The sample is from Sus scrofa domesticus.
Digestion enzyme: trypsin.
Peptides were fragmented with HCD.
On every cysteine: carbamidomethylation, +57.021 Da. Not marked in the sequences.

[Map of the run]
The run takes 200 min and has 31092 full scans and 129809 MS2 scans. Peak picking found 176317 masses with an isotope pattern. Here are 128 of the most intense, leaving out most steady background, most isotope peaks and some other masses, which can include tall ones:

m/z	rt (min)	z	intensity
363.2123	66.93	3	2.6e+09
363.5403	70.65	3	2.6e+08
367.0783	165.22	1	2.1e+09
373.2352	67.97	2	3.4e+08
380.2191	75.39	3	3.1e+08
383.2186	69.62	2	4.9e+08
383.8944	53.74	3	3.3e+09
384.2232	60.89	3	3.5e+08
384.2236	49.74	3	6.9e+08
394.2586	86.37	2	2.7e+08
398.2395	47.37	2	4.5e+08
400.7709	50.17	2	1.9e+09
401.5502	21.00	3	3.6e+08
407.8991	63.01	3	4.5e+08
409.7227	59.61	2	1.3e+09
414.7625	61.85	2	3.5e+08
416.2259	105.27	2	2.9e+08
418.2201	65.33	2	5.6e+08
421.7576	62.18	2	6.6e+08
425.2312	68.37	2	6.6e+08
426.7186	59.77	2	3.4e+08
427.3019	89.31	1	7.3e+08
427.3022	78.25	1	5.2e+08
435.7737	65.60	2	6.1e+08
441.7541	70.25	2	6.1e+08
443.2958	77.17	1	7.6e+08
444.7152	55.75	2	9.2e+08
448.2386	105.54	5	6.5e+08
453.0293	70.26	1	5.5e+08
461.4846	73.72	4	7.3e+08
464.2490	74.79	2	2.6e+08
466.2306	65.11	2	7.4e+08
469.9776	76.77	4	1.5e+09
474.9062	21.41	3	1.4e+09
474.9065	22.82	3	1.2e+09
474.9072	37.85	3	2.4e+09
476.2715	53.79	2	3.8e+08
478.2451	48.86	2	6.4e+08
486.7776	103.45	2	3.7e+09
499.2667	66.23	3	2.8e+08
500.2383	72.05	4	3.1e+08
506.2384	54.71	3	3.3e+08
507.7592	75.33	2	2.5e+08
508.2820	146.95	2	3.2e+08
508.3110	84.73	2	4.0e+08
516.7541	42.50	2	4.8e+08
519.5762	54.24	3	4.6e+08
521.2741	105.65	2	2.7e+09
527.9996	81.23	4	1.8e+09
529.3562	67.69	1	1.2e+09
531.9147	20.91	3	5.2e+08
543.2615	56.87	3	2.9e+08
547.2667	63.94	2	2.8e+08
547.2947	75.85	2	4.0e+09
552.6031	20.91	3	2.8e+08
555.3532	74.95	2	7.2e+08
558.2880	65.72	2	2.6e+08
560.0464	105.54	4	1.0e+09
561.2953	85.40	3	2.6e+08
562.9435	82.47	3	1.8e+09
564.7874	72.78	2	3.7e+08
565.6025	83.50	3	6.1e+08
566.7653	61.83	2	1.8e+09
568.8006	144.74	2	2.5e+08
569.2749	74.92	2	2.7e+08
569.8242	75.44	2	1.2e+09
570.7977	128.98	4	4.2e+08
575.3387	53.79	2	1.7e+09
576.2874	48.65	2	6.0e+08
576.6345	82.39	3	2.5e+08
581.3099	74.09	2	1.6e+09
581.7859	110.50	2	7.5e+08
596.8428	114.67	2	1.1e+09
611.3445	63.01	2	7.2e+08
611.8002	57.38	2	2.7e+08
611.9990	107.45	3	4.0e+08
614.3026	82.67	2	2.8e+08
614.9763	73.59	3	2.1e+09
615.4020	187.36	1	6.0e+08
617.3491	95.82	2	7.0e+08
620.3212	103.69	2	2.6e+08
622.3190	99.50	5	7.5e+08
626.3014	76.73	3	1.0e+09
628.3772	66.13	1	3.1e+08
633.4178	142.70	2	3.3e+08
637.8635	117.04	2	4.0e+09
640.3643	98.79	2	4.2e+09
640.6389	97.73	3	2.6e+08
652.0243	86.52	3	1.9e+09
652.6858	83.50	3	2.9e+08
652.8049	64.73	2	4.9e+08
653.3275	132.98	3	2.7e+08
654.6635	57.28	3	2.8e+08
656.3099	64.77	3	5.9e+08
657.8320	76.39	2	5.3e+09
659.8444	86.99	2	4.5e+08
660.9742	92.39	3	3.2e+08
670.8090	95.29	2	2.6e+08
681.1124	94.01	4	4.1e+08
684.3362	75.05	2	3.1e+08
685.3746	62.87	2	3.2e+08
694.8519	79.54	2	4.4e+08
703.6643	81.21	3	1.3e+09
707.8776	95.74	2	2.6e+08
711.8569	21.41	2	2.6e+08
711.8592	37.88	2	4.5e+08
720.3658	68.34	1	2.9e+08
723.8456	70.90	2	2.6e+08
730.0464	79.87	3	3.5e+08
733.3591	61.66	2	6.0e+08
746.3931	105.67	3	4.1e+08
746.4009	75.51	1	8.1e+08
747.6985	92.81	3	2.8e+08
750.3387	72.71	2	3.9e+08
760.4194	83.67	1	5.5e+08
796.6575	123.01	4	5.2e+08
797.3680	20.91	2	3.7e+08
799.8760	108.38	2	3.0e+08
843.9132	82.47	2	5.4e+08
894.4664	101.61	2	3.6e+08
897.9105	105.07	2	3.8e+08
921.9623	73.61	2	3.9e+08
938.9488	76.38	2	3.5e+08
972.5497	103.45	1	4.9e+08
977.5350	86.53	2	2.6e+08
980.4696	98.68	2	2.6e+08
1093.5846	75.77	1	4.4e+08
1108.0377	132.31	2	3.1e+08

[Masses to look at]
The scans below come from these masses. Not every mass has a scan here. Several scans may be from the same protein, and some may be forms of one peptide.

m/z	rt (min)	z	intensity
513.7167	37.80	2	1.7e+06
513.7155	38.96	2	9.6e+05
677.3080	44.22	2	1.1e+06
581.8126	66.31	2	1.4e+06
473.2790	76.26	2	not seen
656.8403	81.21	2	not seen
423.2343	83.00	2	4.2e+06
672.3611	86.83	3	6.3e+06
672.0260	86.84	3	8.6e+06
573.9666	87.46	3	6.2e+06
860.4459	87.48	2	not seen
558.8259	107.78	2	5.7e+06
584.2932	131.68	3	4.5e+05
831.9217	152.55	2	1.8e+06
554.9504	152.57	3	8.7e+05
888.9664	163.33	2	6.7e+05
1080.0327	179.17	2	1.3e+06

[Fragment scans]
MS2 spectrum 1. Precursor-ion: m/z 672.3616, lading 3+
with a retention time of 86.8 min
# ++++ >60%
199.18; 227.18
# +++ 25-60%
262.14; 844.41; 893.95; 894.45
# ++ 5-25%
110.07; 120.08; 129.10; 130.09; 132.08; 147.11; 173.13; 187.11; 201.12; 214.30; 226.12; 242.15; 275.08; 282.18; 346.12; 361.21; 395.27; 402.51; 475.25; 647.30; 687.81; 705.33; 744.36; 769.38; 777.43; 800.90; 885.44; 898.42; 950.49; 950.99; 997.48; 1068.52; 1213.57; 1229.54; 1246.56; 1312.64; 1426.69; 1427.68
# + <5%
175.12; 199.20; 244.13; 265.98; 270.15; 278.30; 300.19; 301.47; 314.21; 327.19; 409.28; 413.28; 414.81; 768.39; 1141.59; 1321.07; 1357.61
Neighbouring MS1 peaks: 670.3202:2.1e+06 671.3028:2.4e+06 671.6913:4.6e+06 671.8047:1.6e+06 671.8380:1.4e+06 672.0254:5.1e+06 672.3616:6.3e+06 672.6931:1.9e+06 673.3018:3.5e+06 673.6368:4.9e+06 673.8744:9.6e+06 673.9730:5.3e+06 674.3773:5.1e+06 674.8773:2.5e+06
Peak identities: a2 at 199.18 | b2 at 227.18 | y16 2+ 13C at 894.45 | y16 2+ at 893.95 | y2 at 262.14 | y15 2+ at 844.41 | y13 2+ at 744.36 | y1 at 147.11 | int. LVS-H2O at 282.18 | y4 at 475.25 | y12 2+ at 687.81 | int. SL-CO at 173.13 | y1-NH3 at 130.09 | y1-H2O at 129.10 | y14 2+ at 800.90 | y17 2+ 13C at 950.99 | int. SL at 201.12 | y16-NH3 2+ at 885.44 | y17 2+ at 950.49 | y11 at 1246.56 | y6 at 647.30 | y11-NH3 at 1229.54 | int. VS at 187.11 | b4-H2O at 395.27 | int. LQ at 242.15 | y3 at 361.21 | int. LVS at 300.19 | int. SLL at 314.21 | y12-NH3 at 1357.61 | y2-H2O at 244.13 | b4 at 413.28
Shortlist:
1. ILVSLLQANREEGDNVDK as its M+2 isotope	0.99
Protein: Annexin (A0A8D0QD53)

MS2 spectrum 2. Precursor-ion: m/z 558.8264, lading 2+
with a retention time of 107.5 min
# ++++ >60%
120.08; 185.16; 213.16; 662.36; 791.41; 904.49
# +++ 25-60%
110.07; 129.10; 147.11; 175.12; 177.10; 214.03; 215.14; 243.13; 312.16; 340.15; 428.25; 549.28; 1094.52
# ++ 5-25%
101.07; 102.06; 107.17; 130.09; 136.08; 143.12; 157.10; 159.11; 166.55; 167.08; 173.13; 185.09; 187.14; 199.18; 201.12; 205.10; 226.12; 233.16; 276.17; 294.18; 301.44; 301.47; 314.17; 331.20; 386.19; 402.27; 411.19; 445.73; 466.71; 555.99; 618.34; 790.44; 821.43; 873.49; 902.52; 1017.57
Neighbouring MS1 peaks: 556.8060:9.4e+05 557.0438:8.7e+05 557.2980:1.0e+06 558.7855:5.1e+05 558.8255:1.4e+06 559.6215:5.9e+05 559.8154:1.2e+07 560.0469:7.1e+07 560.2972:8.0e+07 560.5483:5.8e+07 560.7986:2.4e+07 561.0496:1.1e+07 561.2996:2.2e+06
Peak identities: y6 at 791.41 | a2 at 185.16 | y7 at 904.49 | y5 at 662.36 | b2 at 213.16 | y4 at 549.28 | y1 at 175.12 | imm. E at 102.06 | y8 at 1017.57 | y2 at 276.17
Shortlist:
1. VLIEILCTR	0.99
Protein: Annexin (A0A8D0QD53)

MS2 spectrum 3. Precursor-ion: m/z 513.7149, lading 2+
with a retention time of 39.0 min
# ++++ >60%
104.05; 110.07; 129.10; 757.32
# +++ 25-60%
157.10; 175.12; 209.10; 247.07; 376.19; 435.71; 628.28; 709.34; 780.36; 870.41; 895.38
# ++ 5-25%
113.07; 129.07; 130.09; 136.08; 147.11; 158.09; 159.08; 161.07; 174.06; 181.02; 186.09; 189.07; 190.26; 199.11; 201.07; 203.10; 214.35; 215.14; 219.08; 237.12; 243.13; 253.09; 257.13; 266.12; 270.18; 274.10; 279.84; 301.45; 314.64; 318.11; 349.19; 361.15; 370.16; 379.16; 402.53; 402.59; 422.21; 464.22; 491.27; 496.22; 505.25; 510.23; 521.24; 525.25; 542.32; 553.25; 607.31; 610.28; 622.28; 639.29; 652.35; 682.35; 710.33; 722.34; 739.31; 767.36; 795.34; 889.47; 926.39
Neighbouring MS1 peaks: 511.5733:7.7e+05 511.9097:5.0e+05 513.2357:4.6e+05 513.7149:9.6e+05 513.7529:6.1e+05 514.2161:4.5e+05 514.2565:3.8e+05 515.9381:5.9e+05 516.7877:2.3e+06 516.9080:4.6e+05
Peak identities: y1-H2O at 129.10 | imm. M at 104.05 | b2 at 247.07 | y8 at 780.36 | y9 at 895.38 | a2 at 219.08 | y1 at 147.11 | y1-NH3 at 130.09 | y3 at 349.19 | y6 at 622.28 | y5 at 521.24 | b3 at 318.11 | y4 at 464.22 | int. DAS at 274.10
Shortlist:
1. MDASTGDAMK	0.99
Protein: FERM domain containing kindlin 2 (FERMT2, A0A8D0MDH7)

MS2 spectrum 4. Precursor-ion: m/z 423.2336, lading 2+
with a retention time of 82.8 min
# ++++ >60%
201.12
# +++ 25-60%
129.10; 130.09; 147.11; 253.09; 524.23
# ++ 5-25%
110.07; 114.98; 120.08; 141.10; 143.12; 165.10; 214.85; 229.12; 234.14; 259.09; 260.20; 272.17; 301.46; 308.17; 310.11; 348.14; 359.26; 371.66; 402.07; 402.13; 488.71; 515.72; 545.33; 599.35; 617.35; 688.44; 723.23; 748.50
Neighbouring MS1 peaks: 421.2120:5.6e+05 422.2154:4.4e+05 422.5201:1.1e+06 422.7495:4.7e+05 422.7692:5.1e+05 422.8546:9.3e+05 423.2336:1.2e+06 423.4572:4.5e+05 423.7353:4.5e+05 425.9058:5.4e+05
Peak identities: a2 at 201.12 | y1-H2O at 129.10 | y1-NH3 at 130.09 | y1 at 147.11 | y5 at 617.35 | y2 at 260.20 | b2 at 229.12 | y3 at 359.26
Shortlist:
1. DLEEVLK	0.95
Protein: Annexin (A0A8D0QD53)

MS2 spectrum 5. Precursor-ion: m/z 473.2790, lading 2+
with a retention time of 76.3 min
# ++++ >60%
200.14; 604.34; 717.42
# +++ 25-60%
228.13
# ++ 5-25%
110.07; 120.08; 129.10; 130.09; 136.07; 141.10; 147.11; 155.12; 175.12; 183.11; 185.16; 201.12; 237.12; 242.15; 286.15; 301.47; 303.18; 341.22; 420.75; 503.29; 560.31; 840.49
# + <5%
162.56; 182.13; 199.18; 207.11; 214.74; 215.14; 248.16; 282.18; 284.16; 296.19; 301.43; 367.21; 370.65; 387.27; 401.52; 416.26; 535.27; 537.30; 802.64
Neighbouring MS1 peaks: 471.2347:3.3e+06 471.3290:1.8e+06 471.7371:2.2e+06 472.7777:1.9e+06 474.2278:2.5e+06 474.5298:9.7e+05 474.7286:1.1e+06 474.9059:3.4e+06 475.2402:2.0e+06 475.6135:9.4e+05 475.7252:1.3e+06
Peak identities: a2 at 200.14 | y5 at 604.34 | y6 at 717.42 | b2 at 228.13 | y1 at 175.12 | int. SL-H2O at 183.11 | y4 at 503.29 | b3 at 341.22 | y2-NH3 at 286.15 | int. SL at 201.12 | int. LQ at 242.15 | y2 at 303.18 | y3 at 416.26
Shortlist:
1. NLITSLQR as its M+1 isotope	0.99
Protein: Collectin-12 (COLEC12, A0A4X1VQ56)

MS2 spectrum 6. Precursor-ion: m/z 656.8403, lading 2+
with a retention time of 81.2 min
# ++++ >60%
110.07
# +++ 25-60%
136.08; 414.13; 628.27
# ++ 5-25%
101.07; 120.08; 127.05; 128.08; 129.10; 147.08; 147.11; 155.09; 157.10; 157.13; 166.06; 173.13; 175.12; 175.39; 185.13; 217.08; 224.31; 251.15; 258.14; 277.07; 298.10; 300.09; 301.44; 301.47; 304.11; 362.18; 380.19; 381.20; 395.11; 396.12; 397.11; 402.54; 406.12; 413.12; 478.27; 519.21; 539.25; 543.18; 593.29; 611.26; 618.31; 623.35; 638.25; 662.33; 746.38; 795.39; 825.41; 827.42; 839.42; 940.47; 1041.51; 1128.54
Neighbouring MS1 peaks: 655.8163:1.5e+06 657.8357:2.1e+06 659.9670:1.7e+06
Peak identities: a2 at 157.13 | y7 at 839.42 | y10 at 1128.54 | imm. F at 120.08 | y1 at 175.12 | b2 at 185.13 | y8 at 940.47 | y5 at 623.35 | y9 at 1041.51
Shortlist:
1. ALSTTSELSTFR	0.90
Protein: Collectin-12 (COLEC12, A0A4X1VQ56)

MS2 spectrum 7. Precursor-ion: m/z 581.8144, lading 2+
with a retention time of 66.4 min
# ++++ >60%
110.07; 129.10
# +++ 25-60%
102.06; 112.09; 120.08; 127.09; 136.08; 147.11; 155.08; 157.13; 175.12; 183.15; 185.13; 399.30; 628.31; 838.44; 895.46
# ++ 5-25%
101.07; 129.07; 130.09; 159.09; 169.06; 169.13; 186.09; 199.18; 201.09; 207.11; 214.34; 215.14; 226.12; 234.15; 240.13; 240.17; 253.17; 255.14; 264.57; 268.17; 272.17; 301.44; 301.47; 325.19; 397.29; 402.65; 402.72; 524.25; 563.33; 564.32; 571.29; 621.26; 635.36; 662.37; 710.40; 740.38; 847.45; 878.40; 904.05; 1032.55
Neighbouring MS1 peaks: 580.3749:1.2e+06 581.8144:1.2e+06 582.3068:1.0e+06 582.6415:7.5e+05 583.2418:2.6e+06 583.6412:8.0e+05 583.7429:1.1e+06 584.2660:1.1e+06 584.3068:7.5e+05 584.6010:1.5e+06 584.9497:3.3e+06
Peak identities: y9 at 895.46 | b2 at 155.08 | y8 at 838.44 | y6 at 628.31 | imm. E at 102.06 | y1 at 175.12 | a2 at 127.09 | imm. R-NH3 at 112.09 | b4 at 325.19 | y5 at 571.29 | b3 at 268.17 | a3 at 240.17
Shortlist:
1. GPIGPIGPP[Oxidation]GER	0.70
2. GPIGPIGP[Oxidation]PGER	0.05
Positional isomers that this scan does not fully resolve.
Protein: Collectin-12 (COLEC12, A0A4X1VQ56), if the peptide is right

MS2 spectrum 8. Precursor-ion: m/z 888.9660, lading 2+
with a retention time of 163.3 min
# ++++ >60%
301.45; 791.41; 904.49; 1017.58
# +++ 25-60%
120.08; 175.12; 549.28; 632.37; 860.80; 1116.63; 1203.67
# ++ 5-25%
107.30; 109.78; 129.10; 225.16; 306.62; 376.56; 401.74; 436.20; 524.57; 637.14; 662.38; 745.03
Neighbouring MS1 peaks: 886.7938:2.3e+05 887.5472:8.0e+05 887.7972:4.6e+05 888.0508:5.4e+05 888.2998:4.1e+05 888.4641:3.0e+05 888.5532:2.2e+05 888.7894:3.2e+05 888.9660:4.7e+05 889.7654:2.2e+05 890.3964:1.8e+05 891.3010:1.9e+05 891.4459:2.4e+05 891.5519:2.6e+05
Peak identities: y8 at 1017.58 | y7 at 904.49 | y6 at 791.41 | y4 at 549.28 | y10 at 1203.67 | y9 at 1116.63 | y1 at 175.12 | y5 at 662.38 | y3 at 436.20
Shortlist:
1. GLGTDESVLIEILCTR as its M+1 isotope	0.99
Protein: Annexin (A0A8D0QD53)

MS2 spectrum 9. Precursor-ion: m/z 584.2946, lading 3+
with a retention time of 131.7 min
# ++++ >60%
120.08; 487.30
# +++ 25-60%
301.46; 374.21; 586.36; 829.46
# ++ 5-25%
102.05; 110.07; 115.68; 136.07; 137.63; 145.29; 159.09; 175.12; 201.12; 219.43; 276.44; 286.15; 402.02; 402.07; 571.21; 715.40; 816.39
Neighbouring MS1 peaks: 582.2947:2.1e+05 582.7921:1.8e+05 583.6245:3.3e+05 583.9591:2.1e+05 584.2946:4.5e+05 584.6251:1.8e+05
Peak identities: y4 at 487.30 | imm. F at 120.08 | y3 at 374.21 | y5 at 586.36 | y7 at 829.46 | y1 at 175.12 | y6 at 715.40 | imm. W at 159.09 | y2-NH3 at 286.15 | b5-H2O at 571.21 | imm. E at 102.05
Shortlist:
1. WGTDELAFNEVLAQR as its M+2 isotope	0.90
Protein: Annexin (A0A8D0QD53)

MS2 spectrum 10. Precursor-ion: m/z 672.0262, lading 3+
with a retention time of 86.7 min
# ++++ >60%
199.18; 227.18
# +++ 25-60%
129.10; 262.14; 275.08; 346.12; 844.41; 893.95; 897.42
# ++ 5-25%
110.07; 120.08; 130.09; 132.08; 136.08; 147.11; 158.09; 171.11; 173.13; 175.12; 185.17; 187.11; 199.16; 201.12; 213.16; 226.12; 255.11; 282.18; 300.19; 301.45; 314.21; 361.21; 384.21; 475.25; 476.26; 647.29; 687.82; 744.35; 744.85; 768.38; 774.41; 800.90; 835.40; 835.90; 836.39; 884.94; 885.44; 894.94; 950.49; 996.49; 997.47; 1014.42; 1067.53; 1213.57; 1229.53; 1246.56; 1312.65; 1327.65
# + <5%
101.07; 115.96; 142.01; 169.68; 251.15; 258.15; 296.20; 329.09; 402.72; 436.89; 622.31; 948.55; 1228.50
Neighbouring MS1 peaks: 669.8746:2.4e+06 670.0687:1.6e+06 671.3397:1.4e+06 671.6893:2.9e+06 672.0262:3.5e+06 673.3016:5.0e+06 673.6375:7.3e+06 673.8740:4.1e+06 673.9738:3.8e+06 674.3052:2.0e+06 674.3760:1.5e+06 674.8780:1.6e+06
Peak identities: a2 at 199.18 | b2 at 227.18 | y15 2+ at 844.41 | y16 2+ at 893.95 | y2 at 262.14 | y1-H2O at 129.10 | y1 at 147.11 | y13 2+ 13C at 744.85 | y13 2+ at 744.35 | y14 2+ at 800.90 | int. LVS-H2O at 282.18 | y17 2+ at 950.49 | y1-NH3 at 130.09 | y4 at 475.25 | y12 2+ at 687.82 | int. SL-CO at 173.13 | int. SL at 201.12 | y6 at 647.29 | int. SLL at 314.21 | int. LVS at 300.19 | y15-NH3 2+ at 835.90 | int. LV-CO at 185.17 | y11 at 1246.56 | int. VS at 187.11 | y3 at 361.21 | y16-NH3 2+ at 885.44 | y11-NH3 at 1229.53 | y15-H2O 2+ at 835.40 | int. LV at 213.16 | y16-H2O 2+ at 884.94 | int. SLL-H2O at 296.20 | imm. Q at 101.07
Shortlist:
1. ILVSLLQANREEGDNVDK as its M+1 isotope	0.99
Protein: Annexin (A0A8D0QD53)

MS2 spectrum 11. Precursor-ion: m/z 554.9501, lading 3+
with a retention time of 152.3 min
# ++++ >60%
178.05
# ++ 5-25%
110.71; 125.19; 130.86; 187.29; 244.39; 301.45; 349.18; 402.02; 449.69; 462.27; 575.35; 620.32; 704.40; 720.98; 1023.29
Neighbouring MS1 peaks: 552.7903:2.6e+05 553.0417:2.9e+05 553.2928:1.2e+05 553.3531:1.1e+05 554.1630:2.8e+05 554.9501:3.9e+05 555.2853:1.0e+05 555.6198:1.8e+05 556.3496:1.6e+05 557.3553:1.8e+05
Peak identities: y4 at 462.27 | y3 at 349.18 | y6 at 704.40 | y5 at 575.35
Shortlist:
1. GMGTDEAAIIEILSSR	0.90
Protein: Annexin (A0A8D0QD53)

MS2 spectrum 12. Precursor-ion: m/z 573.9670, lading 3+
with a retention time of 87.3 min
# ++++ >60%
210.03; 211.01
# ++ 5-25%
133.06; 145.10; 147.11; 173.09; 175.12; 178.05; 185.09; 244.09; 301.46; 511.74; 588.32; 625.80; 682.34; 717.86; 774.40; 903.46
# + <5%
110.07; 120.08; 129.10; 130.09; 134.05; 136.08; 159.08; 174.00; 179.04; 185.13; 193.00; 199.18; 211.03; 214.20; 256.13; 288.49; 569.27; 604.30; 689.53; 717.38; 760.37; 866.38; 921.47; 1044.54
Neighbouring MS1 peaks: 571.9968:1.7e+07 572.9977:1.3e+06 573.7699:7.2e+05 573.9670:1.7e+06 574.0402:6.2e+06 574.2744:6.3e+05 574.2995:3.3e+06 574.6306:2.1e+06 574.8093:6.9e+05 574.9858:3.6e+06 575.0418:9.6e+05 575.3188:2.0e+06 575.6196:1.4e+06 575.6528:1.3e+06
Peak identities: y12 2+ at 717.86 | y11 2+ at 682.34 | y13 2+ at 774.40 | b2 at 173.09 | a2 at 145.10 | y10 2+ at 625.80 | y8 2+ at 511.74 | y1 at 175.12 | y9 2+ at 569.27 | y7 at 866.38 | imm. Y at 136.08
Shortlist:
1. TALALLDRPCEYAAR	0.99
Protein: Annexin (A0A8D0QD53)

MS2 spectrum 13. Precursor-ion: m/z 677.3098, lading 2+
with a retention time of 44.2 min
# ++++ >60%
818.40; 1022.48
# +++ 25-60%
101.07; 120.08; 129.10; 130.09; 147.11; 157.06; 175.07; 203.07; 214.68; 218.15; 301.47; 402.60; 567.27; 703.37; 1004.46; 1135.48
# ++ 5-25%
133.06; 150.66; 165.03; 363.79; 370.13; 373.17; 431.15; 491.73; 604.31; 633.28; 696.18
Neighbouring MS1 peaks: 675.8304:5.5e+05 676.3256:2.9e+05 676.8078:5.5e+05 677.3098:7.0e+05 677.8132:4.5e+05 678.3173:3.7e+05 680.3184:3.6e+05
Peak identities: y9 at 1022.48 | y7 at 818.40 | imm. Q at 101.07 | y6 at 703.37 | y2 at 218.15 | y1-H2O at 129.10 | imm. F at 120.08 | b10 at 1135.48 | y1 at 147.11 | a2 at 175.07 | y1-NH3 at 130.09 | y10-NH3 2+ at 567.27 | b2 at 203.07 | y11 2+ at 633.28 | y5 at 604.31 | b4-H2O at 370.13
Shortlist:
1. SDQGFDVDRDAK as its M+1 isotope	0.99
Protein: Annexin (A0A8D0QD53)

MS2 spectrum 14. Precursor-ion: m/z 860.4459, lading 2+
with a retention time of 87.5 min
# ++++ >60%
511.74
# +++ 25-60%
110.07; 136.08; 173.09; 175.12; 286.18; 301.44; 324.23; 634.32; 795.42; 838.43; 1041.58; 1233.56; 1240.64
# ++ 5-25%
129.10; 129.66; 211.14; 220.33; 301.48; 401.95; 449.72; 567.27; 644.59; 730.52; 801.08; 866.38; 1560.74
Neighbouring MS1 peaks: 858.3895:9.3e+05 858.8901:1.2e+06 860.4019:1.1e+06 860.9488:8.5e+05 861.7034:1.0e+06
Same neutral mass as scan 12, at another charge and at about the same time. Shared peaks include that scan's b2, y1, y7 and y8 2+.
Peak identities: y8 2+ at 511.74 | y1 at 175.12 | y10-NH3 at 1233.56 | b3 at 286.18 | b2 at 173.09 | imm. Y at 136.08 | b11 at 1240.64 | y7 at 866.38
Shortlist:
1. TALALLDRPCEYAAR	0.90
Protein: Annexin (A0A8D0QD53)

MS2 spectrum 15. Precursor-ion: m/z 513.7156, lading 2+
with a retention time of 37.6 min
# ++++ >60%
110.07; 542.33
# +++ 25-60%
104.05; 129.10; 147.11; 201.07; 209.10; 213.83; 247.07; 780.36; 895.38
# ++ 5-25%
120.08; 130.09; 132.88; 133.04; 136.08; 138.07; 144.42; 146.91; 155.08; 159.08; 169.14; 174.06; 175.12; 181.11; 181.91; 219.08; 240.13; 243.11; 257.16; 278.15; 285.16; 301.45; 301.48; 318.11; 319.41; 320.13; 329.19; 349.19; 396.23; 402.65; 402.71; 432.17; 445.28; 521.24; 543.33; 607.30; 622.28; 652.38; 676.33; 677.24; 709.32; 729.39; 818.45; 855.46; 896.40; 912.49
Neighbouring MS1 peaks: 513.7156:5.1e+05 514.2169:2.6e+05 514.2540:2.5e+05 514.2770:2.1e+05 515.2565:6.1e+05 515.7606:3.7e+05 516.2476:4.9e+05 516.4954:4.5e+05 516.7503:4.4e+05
Same precursor as scan 3. The peaks in common include scan 3's b2, b3, y1, y3, y5, y8 and y9.
Peak identities: y1-H2O at 129.10 | b2 at 247.07 | imm. M at 104.05 | y9 at 895.38 | y8 at 780.36 | y1 at 147.11 | y7 at 709.32 | a2 at 219.08 | y1-NH3 at 130.09 | y5 at 521.24 | b3 at 318.11 | y3 at 349.19 | y2 at 278.15
Shortlist:
1. MDASTGDAMK	0.99
Protein: FERM domain containing kindlin 2 (FERMT2, A0A8D0MDH7)

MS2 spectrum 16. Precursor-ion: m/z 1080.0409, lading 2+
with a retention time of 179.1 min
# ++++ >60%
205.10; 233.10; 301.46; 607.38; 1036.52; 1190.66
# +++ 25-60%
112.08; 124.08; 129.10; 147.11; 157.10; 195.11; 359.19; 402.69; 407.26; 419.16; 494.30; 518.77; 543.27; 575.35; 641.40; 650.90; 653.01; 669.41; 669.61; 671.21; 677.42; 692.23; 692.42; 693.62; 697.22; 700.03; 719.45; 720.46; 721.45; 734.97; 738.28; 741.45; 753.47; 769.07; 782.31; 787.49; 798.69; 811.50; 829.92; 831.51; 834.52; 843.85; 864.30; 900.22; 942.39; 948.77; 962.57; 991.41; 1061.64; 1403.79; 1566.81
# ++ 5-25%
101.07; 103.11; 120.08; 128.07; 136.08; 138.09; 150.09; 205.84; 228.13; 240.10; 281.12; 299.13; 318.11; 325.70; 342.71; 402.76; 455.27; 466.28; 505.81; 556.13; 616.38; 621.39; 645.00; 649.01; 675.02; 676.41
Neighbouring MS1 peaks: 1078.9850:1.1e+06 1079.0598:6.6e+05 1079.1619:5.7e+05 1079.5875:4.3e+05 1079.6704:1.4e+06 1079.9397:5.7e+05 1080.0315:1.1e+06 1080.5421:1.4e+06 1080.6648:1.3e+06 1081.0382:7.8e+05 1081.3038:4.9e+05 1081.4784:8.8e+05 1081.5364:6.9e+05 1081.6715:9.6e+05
Peak identities: y10 at 1190.66 | a2 at 205.10 | b2 at 233.10 | y5 at 607.38 | y9 at 1061.64 | y8 at 962.57 | y1 at 147.11 | y4 at 494.30 | y7 at 834.52 | y12 at 1403.79 | b4 at 419.16 | y3 at 407.26 | y6 at 720.46 | y1-H2O at 129.10 | b7-H2O at 738.28 | int. MAD at 318.11 | imm. Y at 136.08 | imm. F at 120.08 | imm. Q at 101.07
Shortlist:
1. TMADSSYNVEVQNILSFLK	0.99
Protein: FERM domain containing kindlin 2 (FERMT2, A0A8D0MDH7)

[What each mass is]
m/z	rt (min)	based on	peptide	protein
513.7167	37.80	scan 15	MDASTGDAMK	FERMT2
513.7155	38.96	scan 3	MDASTGDAMK	FERMT2
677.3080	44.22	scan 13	SDQGFDVDRDAK as its M+1 isotope	Annexin (A0A8D0QD53)
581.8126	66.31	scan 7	GPIGPIGPP[Oxidation]GER (uncertain)	COLEC12, if the peptide is right
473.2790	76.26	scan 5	NLITSLQR as its M+1 isotope	COLEC12
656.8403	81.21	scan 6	ALSTTSELSTFR	COLEC12
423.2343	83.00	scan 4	DLEEVLK	Annexin (A0A8D0QD53)
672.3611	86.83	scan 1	ILVSLLQANREEGDNVDK as its M+2 isotope	Annexin (A0A8D0QD53)
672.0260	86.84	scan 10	ILVSLLQANREEGDNVDK as its M+1 isotope	Annexin (A0A8D0QD53)
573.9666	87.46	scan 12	TALALLDRPCEYAAR	Annexin (A0A8D0QD53)
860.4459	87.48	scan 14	TALALLDRPCEYAAR	Annexin (A0A8D0QD53)
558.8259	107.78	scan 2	VLIEILCTR	Annexin (A0A8D0QD53)
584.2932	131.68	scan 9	WGTDELAFNEVLAQR as its M+2 isotope	Annexin (A0A8D0QD53)
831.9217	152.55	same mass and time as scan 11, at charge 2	GMGTDEAAIIEILSSR	Annexin (A0A8D0QD53)
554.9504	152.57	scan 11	GMGTDEAAIIEILSSR	Annexin (A0A8D0QD53)
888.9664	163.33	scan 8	GLGTDESVLIEILCTR as its M+1 isotope	Annexin (A0A8D0QD53)
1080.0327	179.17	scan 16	TMADSSYNVEVQNILSFLK	FERMT2

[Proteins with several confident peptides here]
- Scans 1, 2, 4, 8, 9, 10, 11, 12, 13 and 14: 8 peptides of Annexin (A0A8D0QD53). These scans cover residues 64-75, 83-98, 117-123, 133-147, 155-170, 205-222 and 240-254 of its 370 residues.
- Scans 3, 15 and 16: 2 peptides of FERM domain containing kindlin 2 (FERMT2, A0A8D0MDH7). These scans cover residues 579-597 and 711-720 of its 795 residues.
- Scans 5 and 6: 2 peptides of Collectin-12 (COLEC12, A0A4X1VQ56). These scans cover residues 128-139 and 245-252 of its 766 residues. Scan 7 may belong here too.